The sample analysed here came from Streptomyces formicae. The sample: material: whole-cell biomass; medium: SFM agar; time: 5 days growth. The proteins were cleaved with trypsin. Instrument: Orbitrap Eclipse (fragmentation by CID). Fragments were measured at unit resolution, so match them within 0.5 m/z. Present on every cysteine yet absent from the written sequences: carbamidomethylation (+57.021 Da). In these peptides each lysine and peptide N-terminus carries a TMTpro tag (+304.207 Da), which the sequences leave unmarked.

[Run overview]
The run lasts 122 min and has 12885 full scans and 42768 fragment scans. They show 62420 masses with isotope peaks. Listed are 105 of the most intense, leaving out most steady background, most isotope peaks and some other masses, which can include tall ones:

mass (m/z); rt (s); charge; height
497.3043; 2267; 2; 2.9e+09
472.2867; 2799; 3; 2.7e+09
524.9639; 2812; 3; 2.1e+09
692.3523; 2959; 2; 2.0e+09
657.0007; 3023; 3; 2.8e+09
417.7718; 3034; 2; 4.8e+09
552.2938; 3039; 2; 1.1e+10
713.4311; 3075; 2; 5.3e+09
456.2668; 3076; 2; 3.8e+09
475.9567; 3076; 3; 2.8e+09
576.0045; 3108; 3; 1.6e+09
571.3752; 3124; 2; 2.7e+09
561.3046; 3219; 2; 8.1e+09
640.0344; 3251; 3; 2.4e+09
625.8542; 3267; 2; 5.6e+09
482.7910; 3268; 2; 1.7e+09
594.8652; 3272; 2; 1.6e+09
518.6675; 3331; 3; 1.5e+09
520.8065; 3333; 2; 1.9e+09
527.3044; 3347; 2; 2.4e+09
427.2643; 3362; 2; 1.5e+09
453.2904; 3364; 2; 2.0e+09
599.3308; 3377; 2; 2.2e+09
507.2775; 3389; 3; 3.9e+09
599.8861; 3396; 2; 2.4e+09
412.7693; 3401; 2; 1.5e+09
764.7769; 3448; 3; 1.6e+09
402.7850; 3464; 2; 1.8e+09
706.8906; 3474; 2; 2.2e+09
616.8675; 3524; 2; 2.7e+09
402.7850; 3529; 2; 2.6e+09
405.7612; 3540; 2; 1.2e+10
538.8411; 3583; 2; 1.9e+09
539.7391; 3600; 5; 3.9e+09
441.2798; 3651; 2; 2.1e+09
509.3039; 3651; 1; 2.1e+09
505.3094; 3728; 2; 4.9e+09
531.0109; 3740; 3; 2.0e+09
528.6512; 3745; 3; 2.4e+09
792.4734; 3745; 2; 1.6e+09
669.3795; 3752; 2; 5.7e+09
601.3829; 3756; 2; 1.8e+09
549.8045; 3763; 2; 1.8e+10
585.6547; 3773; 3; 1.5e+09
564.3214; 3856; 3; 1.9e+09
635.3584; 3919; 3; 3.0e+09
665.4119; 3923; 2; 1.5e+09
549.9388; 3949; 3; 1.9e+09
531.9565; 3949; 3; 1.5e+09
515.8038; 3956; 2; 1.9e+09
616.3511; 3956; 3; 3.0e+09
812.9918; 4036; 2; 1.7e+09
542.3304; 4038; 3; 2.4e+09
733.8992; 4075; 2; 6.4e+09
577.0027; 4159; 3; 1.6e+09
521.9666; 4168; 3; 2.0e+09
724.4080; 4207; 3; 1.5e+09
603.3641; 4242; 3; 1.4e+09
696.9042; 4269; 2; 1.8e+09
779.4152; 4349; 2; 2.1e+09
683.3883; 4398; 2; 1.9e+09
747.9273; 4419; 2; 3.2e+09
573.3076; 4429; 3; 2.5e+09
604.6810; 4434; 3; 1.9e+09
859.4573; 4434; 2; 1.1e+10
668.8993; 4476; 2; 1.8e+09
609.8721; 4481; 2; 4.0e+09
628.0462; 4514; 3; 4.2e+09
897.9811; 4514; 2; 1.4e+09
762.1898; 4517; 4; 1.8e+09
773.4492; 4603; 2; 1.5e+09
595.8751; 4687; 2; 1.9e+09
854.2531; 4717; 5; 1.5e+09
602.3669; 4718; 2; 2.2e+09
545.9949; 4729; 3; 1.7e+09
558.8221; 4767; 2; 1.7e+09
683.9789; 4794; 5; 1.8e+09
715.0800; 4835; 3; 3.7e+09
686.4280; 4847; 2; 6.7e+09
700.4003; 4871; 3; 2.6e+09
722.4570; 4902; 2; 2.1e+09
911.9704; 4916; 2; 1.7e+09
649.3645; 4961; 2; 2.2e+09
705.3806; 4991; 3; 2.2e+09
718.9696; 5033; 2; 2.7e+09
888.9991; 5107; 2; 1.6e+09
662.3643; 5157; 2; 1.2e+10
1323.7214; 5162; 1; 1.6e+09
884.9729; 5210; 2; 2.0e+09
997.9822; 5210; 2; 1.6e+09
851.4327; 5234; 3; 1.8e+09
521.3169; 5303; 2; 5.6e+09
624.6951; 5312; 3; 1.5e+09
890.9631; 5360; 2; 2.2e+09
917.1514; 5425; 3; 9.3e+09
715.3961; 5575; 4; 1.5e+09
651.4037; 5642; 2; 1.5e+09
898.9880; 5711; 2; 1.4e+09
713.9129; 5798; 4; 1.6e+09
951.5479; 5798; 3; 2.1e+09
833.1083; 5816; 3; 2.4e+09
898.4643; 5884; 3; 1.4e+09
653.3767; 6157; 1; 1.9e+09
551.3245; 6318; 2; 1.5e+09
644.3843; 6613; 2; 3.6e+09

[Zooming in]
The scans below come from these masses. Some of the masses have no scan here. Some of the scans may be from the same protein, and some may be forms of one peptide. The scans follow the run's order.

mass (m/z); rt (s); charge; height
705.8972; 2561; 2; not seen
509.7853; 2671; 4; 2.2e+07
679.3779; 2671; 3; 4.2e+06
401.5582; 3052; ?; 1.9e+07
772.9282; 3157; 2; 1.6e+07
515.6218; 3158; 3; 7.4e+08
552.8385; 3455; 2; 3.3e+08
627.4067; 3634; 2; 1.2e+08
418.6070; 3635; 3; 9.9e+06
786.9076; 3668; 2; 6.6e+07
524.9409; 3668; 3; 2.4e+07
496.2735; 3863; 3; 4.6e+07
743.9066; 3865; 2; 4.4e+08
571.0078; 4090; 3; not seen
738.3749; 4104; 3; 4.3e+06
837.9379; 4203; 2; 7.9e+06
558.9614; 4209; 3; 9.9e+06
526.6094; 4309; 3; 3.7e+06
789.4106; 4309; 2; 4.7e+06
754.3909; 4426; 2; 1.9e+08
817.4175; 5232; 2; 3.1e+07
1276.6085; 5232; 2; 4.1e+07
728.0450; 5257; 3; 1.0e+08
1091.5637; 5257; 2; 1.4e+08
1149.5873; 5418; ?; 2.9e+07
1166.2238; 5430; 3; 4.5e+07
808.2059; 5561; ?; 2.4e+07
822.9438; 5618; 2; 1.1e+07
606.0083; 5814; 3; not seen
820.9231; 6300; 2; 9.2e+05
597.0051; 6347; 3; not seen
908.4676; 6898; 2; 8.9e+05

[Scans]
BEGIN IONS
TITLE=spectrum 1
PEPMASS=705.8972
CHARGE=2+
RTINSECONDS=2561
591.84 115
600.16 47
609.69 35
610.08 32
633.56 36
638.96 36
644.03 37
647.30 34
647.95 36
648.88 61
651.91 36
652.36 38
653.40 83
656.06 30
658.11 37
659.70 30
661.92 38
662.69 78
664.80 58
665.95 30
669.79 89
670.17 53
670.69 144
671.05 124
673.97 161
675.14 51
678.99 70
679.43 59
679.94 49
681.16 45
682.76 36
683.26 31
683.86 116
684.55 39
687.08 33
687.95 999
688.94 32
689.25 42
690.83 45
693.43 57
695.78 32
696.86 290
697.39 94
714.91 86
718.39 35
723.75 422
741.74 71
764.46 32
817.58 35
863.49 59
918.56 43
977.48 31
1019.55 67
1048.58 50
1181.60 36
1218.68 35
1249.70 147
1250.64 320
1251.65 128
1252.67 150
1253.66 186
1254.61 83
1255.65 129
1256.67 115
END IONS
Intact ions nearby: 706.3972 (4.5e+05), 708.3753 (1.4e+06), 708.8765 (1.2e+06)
Fragment assignments: 696.86 is precursor-H2O²⁺, 1019.55 is y10, 863.49 is b6, 693.43 is b4, 1048.58 is b8, 918.56 is y9, 1218.68 is b10-H2O, 718.39 is y7, 817.58 is y8, 647.30 is y6, 764.46 is b5, 977.48 is b7
Best hit: STTVAVNASTR, highly likely

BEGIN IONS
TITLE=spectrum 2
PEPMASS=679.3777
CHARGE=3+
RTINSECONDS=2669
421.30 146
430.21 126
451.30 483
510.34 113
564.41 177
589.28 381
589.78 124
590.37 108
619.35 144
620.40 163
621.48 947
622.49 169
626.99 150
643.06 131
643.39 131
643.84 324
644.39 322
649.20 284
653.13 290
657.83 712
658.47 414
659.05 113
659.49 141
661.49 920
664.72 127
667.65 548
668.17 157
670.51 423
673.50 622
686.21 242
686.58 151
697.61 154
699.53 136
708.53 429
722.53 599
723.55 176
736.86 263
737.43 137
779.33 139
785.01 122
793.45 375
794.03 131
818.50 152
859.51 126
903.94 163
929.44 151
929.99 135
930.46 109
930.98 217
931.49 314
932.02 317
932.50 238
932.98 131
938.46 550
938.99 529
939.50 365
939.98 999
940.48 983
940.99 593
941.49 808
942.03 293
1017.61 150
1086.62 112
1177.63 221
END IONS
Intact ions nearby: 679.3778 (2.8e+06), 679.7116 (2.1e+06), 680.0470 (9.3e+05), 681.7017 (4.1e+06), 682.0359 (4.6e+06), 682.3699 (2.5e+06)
Fragment assignments: 621.48 is y3, 661.49 is a3, 657.83 is b8²⁺, 673.50 is precursor-H2O³⁺, 722.53 is y4, 451.30 is y1, 708.53 is b9²⁺, 589.28 is b7²⁺, 793.45 is b11²⁺, 736.86 is b10²⁺, 1177.63 is b7, 564.41 is y2, 723.55 is y4 isotope, 622.49 is y3 isotope, 818.50 is b4, 1017.61 is b6, 699.53 is b9-H2O²⁺, 859.51 is y5, 510.34 is y6²⁺
Best hit: REVEQACHTGLK, almost certain

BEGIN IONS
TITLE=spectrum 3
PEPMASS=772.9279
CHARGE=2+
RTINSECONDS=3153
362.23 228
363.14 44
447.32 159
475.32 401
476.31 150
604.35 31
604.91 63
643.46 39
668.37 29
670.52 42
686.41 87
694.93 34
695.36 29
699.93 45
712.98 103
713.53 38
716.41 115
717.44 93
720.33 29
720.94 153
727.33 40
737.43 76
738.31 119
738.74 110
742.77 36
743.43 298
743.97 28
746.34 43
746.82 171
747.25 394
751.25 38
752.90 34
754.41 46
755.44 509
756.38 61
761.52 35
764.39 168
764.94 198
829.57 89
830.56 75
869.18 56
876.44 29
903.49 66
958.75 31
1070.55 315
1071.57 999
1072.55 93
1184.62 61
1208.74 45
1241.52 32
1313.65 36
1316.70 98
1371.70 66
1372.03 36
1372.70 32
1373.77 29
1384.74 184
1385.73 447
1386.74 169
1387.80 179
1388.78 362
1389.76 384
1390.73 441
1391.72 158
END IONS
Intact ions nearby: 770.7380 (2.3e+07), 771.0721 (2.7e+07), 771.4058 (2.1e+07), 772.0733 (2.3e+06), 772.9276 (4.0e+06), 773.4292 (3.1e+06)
Fragment assignments: 475.32 is b2 or y3, 1070.55 is y9, 362.23 is b1, 447.32 is a2, 716.41 is y5, 829.57 is b6, 363.14 is b1 isotope, 643.46 is b4
Best hit: GLPAGEQIHYR, highly likely

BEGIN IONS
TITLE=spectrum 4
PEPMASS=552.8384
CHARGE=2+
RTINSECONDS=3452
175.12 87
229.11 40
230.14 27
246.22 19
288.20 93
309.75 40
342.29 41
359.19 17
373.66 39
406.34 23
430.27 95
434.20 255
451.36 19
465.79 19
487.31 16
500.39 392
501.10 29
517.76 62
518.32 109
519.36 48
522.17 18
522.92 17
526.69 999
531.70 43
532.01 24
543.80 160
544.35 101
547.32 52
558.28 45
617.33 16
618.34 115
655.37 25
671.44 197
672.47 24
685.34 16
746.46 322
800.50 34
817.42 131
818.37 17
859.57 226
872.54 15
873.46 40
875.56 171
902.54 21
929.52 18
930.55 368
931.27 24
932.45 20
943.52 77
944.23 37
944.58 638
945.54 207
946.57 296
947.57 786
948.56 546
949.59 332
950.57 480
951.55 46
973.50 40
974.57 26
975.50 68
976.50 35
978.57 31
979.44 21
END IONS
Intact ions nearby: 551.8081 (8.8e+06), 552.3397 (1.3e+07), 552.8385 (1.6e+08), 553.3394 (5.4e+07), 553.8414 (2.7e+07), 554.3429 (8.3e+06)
Fragment assignments: 930.55 is b6, 746.46 is b4, 434.20 is b1, 859.57 is b5, 671.44 is y6, 543.80 is precursor-H2O²⁺, 618.34 is b3, 175.12 is y1, 547.32 is b2, 558.28 is y5, 342.29 is y3-NH3, 229.11 is y2-NH3, 672.47 is y6 isotope, 406.34 is a1, 902.54 is a6, 246.22 is y2
Best hit: EIAQLAR, almost certain

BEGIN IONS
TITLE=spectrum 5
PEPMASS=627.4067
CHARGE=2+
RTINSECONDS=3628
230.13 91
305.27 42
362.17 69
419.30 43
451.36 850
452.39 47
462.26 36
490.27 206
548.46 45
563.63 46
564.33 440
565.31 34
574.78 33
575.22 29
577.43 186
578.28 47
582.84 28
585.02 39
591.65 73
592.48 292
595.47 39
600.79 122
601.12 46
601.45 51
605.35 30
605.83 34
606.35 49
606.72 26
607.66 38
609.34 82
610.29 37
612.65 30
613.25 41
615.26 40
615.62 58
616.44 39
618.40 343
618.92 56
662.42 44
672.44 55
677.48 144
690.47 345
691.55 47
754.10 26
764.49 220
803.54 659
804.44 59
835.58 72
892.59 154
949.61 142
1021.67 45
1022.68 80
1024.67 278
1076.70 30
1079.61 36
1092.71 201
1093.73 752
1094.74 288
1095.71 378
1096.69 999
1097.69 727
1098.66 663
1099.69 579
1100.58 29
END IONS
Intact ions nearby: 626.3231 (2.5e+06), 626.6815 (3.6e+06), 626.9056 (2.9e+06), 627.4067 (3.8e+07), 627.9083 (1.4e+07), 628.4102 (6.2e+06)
Fragment assignments: 451.36 is y1, 803.54 is b6, 564.33 is y2, 690.47 is b5, 618.40 is precursor-H2O²⁺, 764.49 is y4, 490.27 is b3, 577.43 is b4, 892.59 is y6, 677.48 is y3, 835.58 is y5, 362.17 is b1, 804.44 is b6 isotope, 672.44 is b5-H2O, 578.28 is b4 isotope, 691.55 is b5 isotope, 452.39 is y1 isotope, 662.42 is a5, 419.30 is b2, 462.26 is a3, 565.31 is y2 isotope
Best hit: GGASLIK, almost certain

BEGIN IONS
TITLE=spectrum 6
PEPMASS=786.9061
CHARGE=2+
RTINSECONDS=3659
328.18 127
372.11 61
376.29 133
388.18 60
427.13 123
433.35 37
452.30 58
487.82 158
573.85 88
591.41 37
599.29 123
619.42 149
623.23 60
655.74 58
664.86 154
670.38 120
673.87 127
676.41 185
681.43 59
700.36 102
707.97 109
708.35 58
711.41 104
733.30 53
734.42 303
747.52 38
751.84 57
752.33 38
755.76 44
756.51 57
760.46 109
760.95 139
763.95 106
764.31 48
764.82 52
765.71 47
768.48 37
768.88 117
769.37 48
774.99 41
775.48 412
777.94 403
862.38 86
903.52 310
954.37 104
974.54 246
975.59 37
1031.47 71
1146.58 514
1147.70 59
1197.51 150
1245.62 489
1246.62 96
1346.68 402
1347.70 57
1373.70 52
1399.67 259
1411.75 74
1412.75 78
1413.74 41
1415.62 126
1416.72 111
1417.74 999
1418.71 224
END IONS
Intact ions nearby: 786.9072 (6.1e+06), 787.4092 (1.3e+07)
Fragment assignments: 1417.74 is b12, 1146.58 is b9, 1245.62 is b10, 775.48 is b5, 777.94 is precursor-H2O²⁺, 1346.68 is b11, 903.52 is b6, 1399.67 is b12-H2O, 974.54 is b7, 1418.71 is b12 isotope, 676.41 is b4, 1197.51 is y12, 619.42 is b3, 376.29 is b1, 328.18 is y3, 427.13 is y4, 599.29 is y6, 670.38 is y7, 954.37 is y10, 1246.62 is b10 isotope, 1031.47 is b8, 1147.70 is b9 isotope, 1347.70 is b11 isotope, 747.52 is a5, 591.41 is a3, 433.35 is b2, 975.59 is b7 isotope
Best hit: AGWGVQAGDVTAH, almost certain

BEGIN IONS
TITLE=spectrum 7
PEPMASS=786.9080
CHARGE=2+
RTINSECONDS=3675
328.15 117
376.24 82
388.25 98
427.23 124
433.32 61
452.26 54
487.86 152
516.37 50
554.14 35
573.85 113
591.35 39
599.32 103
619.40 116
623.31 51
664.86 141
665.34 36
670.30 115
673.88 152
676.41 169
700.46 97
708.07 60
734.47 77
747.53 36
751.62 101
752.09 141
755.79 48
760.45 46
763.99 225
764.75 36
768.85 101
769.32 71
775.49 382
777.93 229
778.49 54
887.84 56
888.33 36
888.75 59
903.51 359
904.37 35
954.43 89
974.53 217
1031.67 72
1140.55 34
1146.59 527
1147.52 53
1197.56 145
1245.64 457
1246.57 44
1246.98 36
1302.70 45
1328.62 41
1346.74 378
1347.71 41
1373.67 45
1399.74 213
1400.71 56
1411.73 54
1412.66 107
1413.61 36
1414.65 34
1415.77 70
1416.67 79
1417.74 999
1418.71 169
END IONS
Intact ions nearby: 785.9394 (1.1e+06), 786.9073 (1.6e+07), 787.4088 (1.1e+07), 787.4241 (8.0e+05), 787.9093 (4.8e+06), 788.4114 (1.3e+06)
Same precursor as scan 6 and at about the same time. Recurring here: scan 6's b11, b12, y3, y4, y6, y7, y10 and y12.
Fragment assignments: 1417.74 is b12, 1146.59 is b9, 1245.64 is b10, 775.49 is b5, 1346.74 is b11, 903.51 is b6, 777.93 is precursor-H2O²⁺, 974.53 is b7, 1399.74 is b12-H2O, 1418.71 is b12 isotope, 676.41 is b4, 1197.56 is y12, 427.23 is y4, 328.15 is y3, 619.40 is b3, 670.30 is y7, 599.32 is y6, 954.43 is y10, 376.24 is b1, 1031.67 is b8, 433.32 is b2, 1147.52 is b9 isotope, 1246.57 is b10 isotope, 1347.71 is b11 isotope, 1328.62 is b11-H2O, 591.35 is a3, 747.53 is a5, 904.37 is b6 isotope, 1140.55 is y11
Best hit: AGWGVQAGDVTAH, almost certain

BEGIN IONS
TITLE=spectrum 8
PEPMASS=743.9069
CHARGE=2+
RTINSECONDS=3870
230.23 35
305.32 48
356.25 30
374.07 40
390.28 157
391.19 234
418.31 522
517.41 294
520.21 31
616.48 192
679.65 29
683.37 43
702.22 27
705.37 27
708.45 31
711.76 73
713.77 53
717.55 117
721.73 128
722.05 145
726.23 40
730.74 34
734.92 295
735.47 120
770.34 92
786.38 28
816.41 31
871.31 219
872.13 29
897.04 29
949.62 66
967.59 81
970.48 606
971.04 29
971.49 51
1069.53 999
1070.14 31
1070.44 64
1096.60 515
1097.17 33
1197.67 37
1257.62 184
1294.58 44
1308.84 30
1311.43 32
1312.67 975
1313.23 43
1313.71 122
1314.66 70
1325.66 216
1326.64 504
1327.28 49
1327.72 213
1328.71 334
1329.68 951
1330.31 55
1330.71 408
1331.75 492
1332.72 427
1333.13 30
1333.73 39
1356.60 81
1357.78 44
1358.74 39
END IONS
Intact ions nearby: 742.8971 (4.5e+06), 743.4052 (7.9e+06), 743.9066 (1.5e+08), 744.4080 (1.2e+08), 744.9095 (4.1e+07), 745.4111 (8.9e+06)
Fragment assignments: 1069.53 is y9, 1312.67 is b9, 970.48 is y8, 418.31 is b1, 1096.60 is b7, 734.92 is precursor-H2O²⁺, 517.41 is b2, 391.19 is y3, 871.31 is y7, 616.48 is b3, 390.28 is a1, 717.55 is b4, 770.34 is y6, 967.59 is b6, 949.62 is b6-H2O, 683.37 is y5, 1197.67 is b8, 520.21 is y4, 872.13 is y7 isotope
Best hit: LVVTSYETDR, almost certain

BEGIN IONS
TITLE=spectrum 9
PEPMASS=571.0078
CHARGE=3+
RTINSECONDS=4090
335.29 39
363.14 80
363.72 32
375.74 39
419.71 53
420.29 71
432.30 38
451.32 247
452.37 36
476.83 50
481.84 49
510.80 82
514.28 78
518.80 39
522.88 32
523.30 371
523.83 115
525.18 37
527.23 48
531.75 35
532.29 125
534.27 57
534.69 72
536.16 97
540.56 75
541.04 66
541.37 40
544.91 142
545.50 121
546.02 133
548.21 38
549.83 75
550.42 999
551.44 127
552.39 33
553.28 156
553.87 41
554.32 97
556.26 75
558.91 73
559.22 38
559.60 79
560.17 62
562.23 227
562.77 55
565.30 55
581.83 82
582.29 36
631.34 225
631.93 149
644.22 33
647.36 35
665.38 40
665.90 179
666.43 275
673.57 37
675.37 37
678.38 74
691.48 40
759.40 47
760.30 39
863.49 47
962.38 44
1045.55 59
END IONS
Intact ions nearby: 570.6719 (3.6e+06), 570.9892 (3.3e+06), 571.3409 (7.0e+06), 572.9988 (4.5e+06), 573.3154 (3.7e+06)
Fragment assignments: nothing assigned
Best hit: unknown

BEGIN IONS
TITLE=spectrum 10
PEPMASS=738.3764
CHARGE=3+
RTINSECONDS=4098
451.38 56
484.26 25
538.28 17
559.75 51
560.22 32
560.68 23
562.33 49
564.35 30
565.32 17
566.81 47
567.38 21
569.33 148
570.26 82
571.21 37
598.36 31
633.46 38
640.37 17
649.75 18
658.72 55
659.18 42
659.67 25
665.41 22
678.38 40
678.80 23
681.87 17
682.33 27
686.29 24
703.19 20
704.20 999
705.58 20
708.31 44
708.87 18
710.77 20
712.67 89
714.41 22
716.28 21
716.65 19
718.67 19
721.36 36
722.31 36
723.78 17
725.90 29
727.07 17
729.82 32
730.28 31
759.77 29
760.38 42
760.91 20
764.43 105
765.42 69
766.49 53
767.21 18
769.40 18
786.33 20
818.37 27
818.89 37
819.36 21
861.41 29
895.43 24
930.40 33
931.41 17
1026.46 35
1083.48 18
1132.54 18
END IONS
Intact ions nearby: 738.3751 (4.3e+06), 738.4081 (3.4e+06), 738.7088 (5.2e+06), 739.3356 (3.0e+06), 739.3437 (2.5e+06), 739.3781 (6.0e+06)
Fragment assignments: 569.33 is y4, 764.43 is b4, 633.46 is b3, 861.41 is b5, 682.33 is y5
Best hit: EAQMPTGLDGGIGIPHCR, highly likely

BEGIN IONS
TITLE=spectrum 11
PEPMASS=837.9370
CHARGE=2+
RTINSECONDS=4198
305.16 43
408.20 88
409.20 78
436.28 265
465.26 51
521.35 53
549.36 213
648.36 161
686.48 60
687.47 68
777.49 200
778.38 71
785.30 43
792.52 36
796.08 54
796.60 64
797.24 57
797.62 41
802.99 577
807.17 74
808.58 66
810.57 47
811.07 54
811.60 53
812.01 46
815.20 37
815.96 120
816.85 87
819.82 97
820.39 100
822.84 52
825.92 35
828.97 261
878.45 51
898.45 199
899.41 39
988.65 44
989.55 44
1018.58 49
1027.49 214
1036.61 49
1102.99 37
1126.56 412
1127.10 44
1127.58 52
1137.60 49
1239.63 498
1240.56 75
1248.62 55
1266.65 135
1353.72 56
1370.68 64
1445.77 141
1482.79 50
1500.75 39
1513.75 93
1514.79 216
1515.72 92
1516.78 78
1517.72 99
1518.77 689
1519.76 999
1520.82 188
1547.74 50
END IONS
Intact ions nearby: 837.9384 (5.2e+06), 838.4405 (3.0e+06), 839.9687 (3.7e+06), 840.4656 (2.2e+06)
Fragment assignments: 1239.63 is y11, 1126.56 is y10, 436.28 is b1, 828.97 is precursor-H2O²⁺, 1027.49 is y9, 549.36 is b2, 777.49 is b4, 898.45 is y8, 648.36 is b3, 1266.65 is b9, 408.20 is a1, 409.20 is y3, 1240.56 is y11 isotope, 778.38 is b4 isotope, 1353.72 is b10, 1248.62 is b9-H2O, 878.45 is b5, 1482.79 is b11-H2O, 1018.58 is b7-H2O, 1036.61 is b7, 1137.60 is b8, 305.16 is y2-NH3, 899.41 is y8 isotope, 1500.75 is b11
Best hit: MIVETSATESFR, about even; MLVETSATESFR, about even
The I/L forms fit the peaks equally well.

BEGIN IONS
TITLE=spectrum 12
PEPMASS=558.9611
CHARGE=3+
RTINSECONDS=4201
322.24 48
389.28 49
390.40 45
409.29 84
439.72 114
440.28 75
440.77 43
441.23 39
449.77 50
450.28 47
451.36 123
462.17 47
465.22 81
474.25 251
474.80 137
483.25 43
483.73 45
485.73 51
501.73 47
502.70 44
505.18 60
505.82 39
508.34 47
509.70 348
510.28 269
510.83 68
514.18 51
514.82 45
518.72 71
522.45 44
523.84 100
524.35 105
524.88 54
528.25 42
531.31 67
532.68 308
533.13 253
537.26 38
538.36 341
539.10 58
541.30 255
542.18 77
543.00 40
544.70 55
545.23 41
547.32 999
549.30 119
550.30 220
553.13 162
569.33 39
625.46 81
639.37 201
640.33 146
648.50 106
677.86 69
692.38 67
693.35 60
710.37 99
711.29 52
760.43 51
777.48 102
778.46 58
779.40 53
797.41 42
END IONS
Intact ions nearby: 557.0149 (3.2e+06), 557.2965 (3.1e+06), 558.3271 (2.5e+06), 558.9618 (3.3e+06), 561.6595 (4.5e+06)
Fragment assignments: 509.70 is b7-H2O²⁺, 538.36 is y4, 639.37 is y5, 553.13 is precursor-H2O³⁺, 549.30 is b2, 648.50 is b3, 777.48 is b4, 710.37 is y6, 409.29 is y3, 778.46 is b4 isotope, 711.29 is y6 isotope, 449.77 is y8²⁺, 322.24 is y2, 797.41 is y7
Best hit: MIVETSATESFR, about even; MLVETSATESFR, about even
The I/L forms fit the peaks equally well.

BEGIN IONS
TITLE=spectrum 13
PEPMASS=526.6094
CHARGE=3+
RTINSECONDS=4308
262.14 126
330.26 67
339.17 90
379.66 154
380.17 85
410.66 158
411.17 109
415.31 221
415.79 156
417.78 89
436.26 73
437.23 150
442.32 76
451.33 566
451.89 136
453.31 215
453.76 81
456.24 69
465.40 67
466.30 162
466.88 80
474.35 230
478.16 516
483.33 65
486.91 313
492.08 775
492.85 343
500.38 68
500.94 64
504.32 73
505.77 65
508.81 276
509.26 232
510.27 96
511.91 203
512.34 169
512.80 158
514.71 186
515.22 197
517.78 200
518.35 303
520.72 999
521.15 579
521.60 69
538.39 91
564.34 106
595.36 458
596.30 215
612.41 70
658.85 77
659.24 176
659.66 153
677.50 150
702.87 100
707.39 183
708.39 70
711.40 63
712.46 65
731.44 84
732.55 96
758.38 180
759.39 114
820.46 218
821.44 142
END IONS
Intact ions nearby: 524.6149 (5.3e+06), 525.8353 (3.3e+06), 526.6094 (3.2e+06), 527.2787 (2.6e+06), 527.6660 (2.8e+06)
Fragment assignments: 595.36 is y5, 820.46 is b5, 596.30 is y5 isotope, 511.91 is b7-H2O²⁺, 707.39 is b4, 758.38 is y6, 410.66 is b5²⁺, 379.66 is y6²⁺, 821.44 is b5 isotope, 262.14 is y2, 759.39 is y6 isotope, 538.39 is y4, 658.85 is b9²⁺, 436.26 is y7²⁺, 708.39 is b4 isotope, 483.33 is b6-H2O²⁺, 500.94 is y8²⁺
Best hit: DTGELYGYLSR, almost certain

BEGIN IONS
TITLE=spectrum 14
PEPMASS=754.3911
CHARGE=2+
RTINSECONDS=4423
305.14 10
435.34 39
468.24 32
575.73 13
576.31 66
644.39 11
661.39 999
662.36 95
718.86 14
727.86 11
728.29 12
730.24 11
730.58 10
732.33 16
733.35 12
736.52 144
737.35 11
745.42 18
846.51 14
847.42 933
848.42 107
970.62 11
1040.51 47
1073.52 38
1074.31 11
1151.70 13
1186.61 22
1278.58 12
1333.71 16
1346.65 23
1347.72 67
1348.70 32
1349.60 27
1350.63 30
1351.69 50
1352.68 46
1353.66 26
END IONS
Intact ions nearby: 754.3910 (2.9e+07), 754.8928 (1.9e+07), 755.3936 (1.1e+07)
Fragment assignments: 661.39 is y5, 847.42 is b4, 848.42 is b4 isotope, 662.36 is y5 isotope, 1040.51 is y8, 435.34 is y3, 1073.52 is b6, 468.24 is b1, 1186.61 is b7, 1333.71 is b8
Best hit: YYTDPEIFR, almost certain

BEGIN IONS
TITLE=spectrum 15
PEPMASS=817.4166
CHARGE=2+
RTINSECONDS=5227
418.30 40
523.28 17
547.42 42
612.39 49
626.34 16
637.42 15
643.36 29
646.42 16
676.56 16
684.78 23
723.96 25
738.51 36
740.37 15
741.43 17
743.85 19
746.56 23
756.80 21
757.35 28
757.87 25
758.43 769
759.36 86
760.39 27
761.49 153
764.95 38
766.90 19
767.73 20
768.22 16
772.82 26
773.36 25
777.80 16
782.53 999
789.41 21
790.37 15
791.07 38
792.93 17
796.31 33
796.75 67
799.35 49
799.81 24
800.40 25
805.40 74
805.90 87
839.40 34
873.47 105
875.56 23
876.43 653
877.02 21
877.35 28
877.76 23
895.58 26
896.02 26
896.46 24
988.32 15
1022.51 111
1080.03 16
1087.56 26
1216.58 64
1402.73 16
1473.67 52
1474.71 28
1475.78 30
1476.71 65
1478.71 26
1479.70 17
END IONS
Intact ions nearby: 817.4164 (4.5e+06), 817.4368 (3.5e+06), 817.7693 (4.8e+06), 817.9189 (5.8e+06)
Fragment assignments: 758.43 is y6, 876.43 is b5, 761.49 is b4, 873.47 is y7, 759.36 is y6 isotope, 547.42 is b2, 643.36 is y5-H2O, 1087.56 is y9, 1402.73 is b9, 646.42 is b3
Best hit: IEVDDPWGWGR, almost certain

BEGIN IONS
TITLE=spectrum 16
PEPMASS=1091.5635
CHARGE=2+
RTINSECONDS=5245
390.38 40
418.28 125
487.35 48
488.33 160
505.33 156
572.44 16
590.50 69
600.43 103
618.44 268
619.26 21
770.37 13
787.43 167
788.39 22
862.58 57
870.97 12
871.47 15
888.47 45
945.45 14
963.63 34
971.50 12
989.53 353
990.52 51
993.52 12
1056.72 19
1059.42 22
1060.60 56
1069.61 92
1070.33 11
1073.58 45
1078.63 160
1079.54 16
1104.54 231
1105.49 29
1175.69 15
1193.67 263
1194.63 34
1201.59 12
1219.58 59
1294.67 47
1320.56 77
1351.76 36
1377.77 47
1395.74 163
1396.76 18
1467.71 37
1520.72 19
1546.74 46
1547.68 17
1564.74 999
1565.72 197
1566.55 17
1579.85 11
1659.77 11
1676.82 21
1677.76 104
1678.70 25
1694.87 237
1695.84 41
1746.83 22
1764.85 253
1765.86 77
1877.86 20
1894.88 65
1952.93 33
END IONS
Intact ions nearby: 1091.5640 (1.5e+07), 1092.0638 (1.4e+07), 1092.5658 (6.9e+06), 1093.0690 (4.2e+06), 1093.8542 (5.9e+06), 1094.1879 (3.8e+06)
Fragment assignments: 1564.74 is y14, 989.53 is y9, 618.44 is b3, 1193.67 is b8, 1764.85 is y16, 1694.87 is b13, 1104.54 is y10, 1565.72 is y14 isotope, 787.43 is y7, 1395.74 is b10, 488.33 is y4, 1078.63 is b7, 505.33 is b2, 418.28 is b1, 1677.76 is y15, 600.43 is b3-H2O, 1765.86 is b14, 1320.56 is y12, 590.50 is a3, 1894.88 is b15, 1219.58 is y11, 862.58 is b5, 1060.60 is b7-H2O, 990.52 is y9 isotope, 487.35 is b2-H2O, 1377.77 is b10-H2O, 1294.67 is b9, 1546.74 is y14-H2O, 888.47 is y8, 1695.84 is b13 isotope, 390.38 is a1, 1467.71 is y13, 963.63 is b6, 1194.63 is b8 isotope, 1105.49 is y10 isotope, 1678.70 is y15 isotope, 788.39 is y7 isotope, 1746.83 is y16-H2O, 1676.82 is b13-H2O, 619.26 is b3 isotope, 1396.76 is b10 isotope, 1079.54 is b7 isotope, 871.47 is y8-NH3, 1175.69 is b8-H2O, 770.37 is y7-NH3, 1201.59 is y11-H2O, 971.50 is y9-H2O, 1579.85 is b12, 1659.77 is y15-H2O
Best hit: LSLPFTDDTTPSDAELR, almost certain

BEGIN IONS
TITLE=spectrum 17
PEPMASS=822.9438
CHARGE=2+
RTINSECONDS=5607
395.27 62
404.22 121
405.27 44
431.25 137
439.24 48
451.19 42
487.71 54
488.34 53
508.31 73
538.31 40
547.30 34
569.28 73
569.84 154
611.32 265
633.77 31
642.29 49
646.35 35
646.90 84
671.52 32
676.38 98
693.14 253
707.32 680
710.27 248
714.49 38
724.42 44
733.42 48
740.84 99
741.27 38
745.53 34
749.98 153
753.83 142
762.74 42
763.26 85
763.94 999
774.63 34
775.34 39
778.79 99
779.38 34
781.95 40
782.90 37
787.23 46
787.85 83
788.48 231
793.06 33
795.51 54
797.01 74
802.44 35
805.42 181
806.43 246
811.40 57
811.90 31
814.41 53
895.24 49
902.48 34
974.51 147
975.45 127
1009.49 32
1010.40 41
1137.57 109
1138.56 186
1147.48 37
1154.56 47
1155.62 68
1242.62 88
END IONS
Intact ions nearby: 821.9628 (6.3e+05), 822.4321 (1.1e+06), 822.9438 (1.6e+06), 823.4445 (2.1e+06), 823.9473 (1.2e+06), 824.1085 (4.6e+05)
Fragment assignments: nothing assigned
Best hit: unassigned

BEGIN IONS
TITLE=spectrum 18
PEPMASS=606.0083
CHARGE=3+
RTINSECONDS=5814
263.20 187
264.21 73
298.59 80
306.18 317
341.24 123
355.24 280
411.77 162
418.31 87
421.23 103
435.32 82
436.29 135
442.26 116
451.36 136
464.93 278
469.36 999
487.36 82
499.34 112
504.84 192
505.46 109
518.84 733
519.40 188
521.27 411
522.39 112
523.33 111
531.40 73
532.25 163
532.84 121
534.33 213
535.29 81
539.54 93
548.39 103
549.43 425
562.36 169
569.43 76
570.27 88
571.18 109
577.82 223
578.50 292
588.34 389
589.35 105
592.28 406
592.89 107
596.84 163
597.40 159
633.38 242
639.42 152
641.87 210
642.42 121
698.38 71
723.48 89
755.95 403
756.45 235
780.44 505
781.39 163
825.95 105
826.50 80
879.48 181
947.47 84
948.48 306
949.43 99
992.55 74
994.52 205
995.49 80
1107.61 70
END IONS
Fragment assignments: 469.36 is b6²⁺, 518.84 is b7²⁺, 780.44 is y6, 592.28 is b8²⁺, 755.95 is b11²⁺, 306.18 is y2, 355.24 is b4²⁺, 633.38 is y5, 534.33 is y4, 641.87 is b9²⁺, 994.52 is y8, 879.48 is y7, 781.39 is y6 isotope, 411.77 is b5²⁺, 442.26 is b1, 499.34 is b2, 421.23 is y3, 535.29 is y4 isotope, 995.49 is y8 isotope, 298.59 is b3²⁺, 698.38 is b10²⁺, 1107.61 is y9
Best hit: HGPLLDVFVLDMR, almost certain

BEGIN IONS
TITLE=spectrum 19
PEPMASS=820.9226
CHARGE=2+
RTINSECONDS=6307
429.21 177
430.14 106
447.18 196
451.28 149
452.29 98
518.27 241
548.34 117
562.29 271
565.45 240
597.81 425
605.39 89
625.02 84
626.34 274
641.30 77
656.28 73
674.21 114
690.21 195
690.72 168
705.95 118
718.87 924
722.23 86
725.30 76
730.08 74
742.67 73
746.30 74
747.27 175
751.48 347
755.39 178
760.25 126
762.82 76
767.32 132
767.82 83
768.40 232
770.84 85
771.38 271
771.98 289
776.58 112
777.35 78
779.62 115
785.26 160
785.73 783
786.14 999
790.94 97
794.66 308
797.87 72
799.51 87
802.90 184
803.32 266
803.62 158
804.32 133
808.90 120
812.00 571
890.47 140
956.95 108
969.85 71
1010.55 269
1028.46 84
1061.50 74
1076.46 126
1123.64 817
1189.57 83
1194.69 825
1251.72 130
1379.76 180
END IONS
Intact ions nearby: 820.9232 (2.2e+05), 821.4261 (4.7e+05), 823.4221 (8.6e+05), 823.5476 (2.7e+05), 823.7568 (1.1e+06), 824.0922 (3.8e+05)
Fragment assignments: 1194.69 is b8, 1123.64 is b7, 812.00 is precursor-H2O²⁺, 751.48 is b3, 1010.55 is b6, 803.32 is y8, 518.27 is y5, 565.45 is b2, 447.18 is y4, 1379.76 is b10, 429.21 is y4-H2O, 890.47 is y9, 1251.72 is b9, 1076.46 is y10, 452.29 is b1, 1189.57 is y11, 746.30 is y7
Best hit: FLWSGDIAGQGW, almost certain

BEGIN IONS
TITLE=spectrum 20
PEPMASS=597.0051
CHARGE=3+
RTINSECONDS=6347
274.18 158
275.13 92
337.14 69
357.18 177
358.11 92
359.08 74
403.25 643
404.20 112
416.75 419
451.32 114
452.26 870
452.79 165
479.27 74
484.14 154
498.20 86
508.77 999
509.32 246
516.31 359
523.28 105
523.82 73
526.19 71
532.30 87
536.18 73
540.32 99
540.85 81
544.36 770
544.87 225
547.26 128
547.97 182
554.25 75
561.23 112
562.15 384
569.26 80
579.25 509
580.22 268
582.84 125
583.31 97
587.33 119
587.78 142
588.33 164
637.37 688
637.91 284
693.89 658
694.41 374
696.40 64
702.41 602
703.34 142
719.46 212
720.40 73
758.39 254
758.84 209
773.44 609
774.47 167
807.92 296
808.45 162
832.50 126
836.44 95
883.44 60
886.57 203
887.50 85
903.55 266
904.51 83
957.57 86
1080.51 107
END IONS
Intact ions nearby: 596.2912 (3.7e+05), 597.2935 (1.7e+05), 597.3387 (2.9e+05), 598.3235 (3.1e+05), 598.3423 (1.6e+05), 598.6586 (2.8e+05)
Fragment assignments: 508.77 is b7²⁺, 452.26 is b6²⁺, 544.36 is b8²⁺, 637.37 is b10²⁺, 693.89 is b11²⁺, 403.25 is y3, 773.44 is y7, 702.41 is y6, 416.75 is b5²⁺, 516.31 is y4, 807.92 is b13²⁺, 903.55 is b6, 758.39 is b12²⁺, 719.46 is b4, 886.57 is y8, 774.47 is y7 isotope, 588.33 is b3-H2O, 274.18 is y2, 703.34 is y6 isotope, 832.50 is b5, 587.33 is y5, 404.20 is y3 isotope, 957.57 is y9, 887.50 is y8 isotope, 904.51 is b6 isotope, 479.27 is y9²⁺, 720.40 is b4 isotope
Best hit: DDALLAIADALEVR, almost certain

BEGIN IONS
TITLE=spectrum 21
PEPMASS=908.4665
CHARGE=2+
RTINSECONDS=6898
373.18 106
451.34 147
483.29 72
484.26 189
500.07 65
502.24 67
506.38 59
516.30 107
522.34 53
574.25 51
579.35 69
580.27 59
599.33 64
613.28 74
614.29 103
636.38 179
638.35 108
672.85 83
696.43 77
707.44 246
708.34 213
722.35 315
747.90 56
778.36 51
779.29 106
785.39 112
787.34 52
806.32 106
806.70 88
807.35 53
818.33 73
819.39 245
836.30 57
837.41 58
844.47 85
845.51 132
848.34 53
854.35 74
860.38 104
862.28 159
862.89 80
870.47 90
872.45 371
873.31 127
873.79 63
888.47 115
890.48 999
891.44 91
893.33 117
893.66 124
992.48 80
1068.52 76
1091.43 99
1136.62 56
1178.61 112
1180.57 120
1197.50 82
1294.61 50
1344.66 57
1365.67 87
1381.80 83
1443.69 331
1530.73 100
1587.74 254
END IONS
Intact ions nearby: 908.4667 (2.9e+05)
Fragment assignments: 1443.69 is b9, 1587.74 is b11, 707.44 is a4, 1178.61 is y10, 638.35 is b3, 373.18 is y4, 1530.73 is b10, 1197.50 is b7, 1068.52 is b6, 854.35 is a5, 1344.66 is b8
Best hit: DFAPFWEFVSGPL, highly likely

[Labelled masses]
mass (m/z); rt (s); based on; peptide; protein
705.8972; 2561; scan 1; STTVAVNASTR; proA
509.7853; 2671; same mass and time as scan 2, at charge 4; REVEQACHTGLK; Putative transcriptional regulator (A0A291QAQ6)
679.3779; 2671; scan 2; REVEQACHTGLK; Putative transcriptional regulator (A0A291QAQ6)
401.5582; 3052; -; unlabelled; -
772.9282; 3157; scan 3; GLPAGEQIHYR; Putative secreted alkaline phosphatase (A0A291Q135)
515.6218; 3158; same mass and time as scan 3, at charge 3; GLPAGEQIHYR; Putative secreted alkaline phosphatase (A0A291Q135)
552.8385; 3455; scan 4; EIAQLAR; Putative transcriptional regulator (A0A291QAQ6)
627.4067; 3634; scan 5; GGASLIK; proA
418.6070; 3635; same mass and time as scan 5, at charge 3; GGASLIK; proA
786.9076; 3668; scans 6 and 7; AGWGVQAGDVTAH; Putative secreted alkaline phosphatase (A0A291Q135)
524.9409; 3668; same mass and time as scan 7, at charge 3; AGWGVQAGDVTAH; Putative secreted alkaline phosphatase (A0A291Q135)
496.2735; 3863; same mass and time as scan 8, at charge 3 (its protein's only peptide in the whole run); LVVTSYETDR; rbpA (rests on one peptide)
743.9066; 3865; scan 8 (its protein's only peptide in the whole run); LVVTSYETDR; rbpA (rests on one peptide)
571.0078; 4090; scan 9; unlabelled; -
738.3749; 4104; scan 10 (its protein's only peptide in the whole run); EAQMPTGLDGGIGIPHCR; PTS sugar transporter subunit IIA (A0ABY3WSQ3) (rests on one peptide)
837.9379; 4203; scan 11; MIVETSATESFR (I or L uncertain); Putative secreted alkaline phosphatase (A0A291Q135)
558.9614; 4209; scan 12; MIVETSATESFR (I or L uncertain); Putative secreted alkaline phosphatase (A0A291Q135)
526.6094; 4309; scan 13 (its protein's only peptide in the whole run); DTGELYGYLSR; Transcriptional regulator, AsnC family (A0A291QK93) (rests on one peptide)
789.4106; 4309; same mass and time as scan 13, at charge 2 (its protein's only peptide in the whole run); DTGELYGYLSR; Transcriptional regulator, AsnC family (A0A291QK93) (rests on one peptide)
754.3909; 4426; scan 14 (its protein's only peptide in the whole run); YYTDPEIFR; Phenylpropionate dioxygenase-related ring-hydroxylating dioxygenase, large terminal subunit (A0A291Q322) (rests on one peptide)
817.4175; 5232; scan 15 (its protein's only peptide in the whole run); IEVDDPWGWGR; Cytochrome c oxidase subunit 1 (A0A291QN16) (rests on one peptide)
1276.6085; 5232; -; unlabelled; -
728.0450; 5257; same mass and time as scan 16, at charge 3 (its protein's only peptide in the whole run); LSLPFTDDTTPSDAELR; Bacterial proteasome activator (A0A291QCA9) (rests on one peptide)
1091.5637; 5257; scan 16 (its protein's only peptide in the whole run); LSLPFTDDTTPSDAELR; Bacterial proteasome activator (A0A291QCA9) (rests on one peptide)
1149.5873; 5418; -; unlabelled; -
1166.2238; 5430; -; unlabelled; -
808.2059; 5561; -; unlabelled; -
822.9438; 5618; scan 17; unlabelled; -
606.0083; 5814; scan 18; HGPLLDVFVLDMR; Putative secreted alkaline phosphatase (A0A291Q135)
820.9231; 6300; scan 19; FLWSGDIAGQGW; Putative secreted alkaline phosphatase (A0A291Q135)
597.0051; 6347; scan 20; DDALLAIADALEVR; proA
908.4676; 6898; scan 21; DFAPFWEFVSGPL; Putative secreted alkaline phosphatase (A0A291Q135)

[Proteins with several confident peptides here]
- Scans 1, 5 and 20: 3 peptides of Gamma-glutamyl phosphate reductase (proA, A0A291Q8B3). These scans cover residues 39-52, 215-221 and 375-385 of its 430 residues.
- Scans 2 and 4: 2 peptides of Putative transcriptional regulator (KY5_3559c, A0A291QAQ6). These scans cover residues 279-285 and 406-417 of its 462 residues.
- Scans 3, 6, 7, 11, 12, 18, 19 and 21: 6 peptides of Putative secreted alkaline phosphatase (KY5_0421, A0A291Q135). These scans cover residues 46-58, 72-83, 107-117, 150-161, 313-325 and 440-452 of its 526 residues.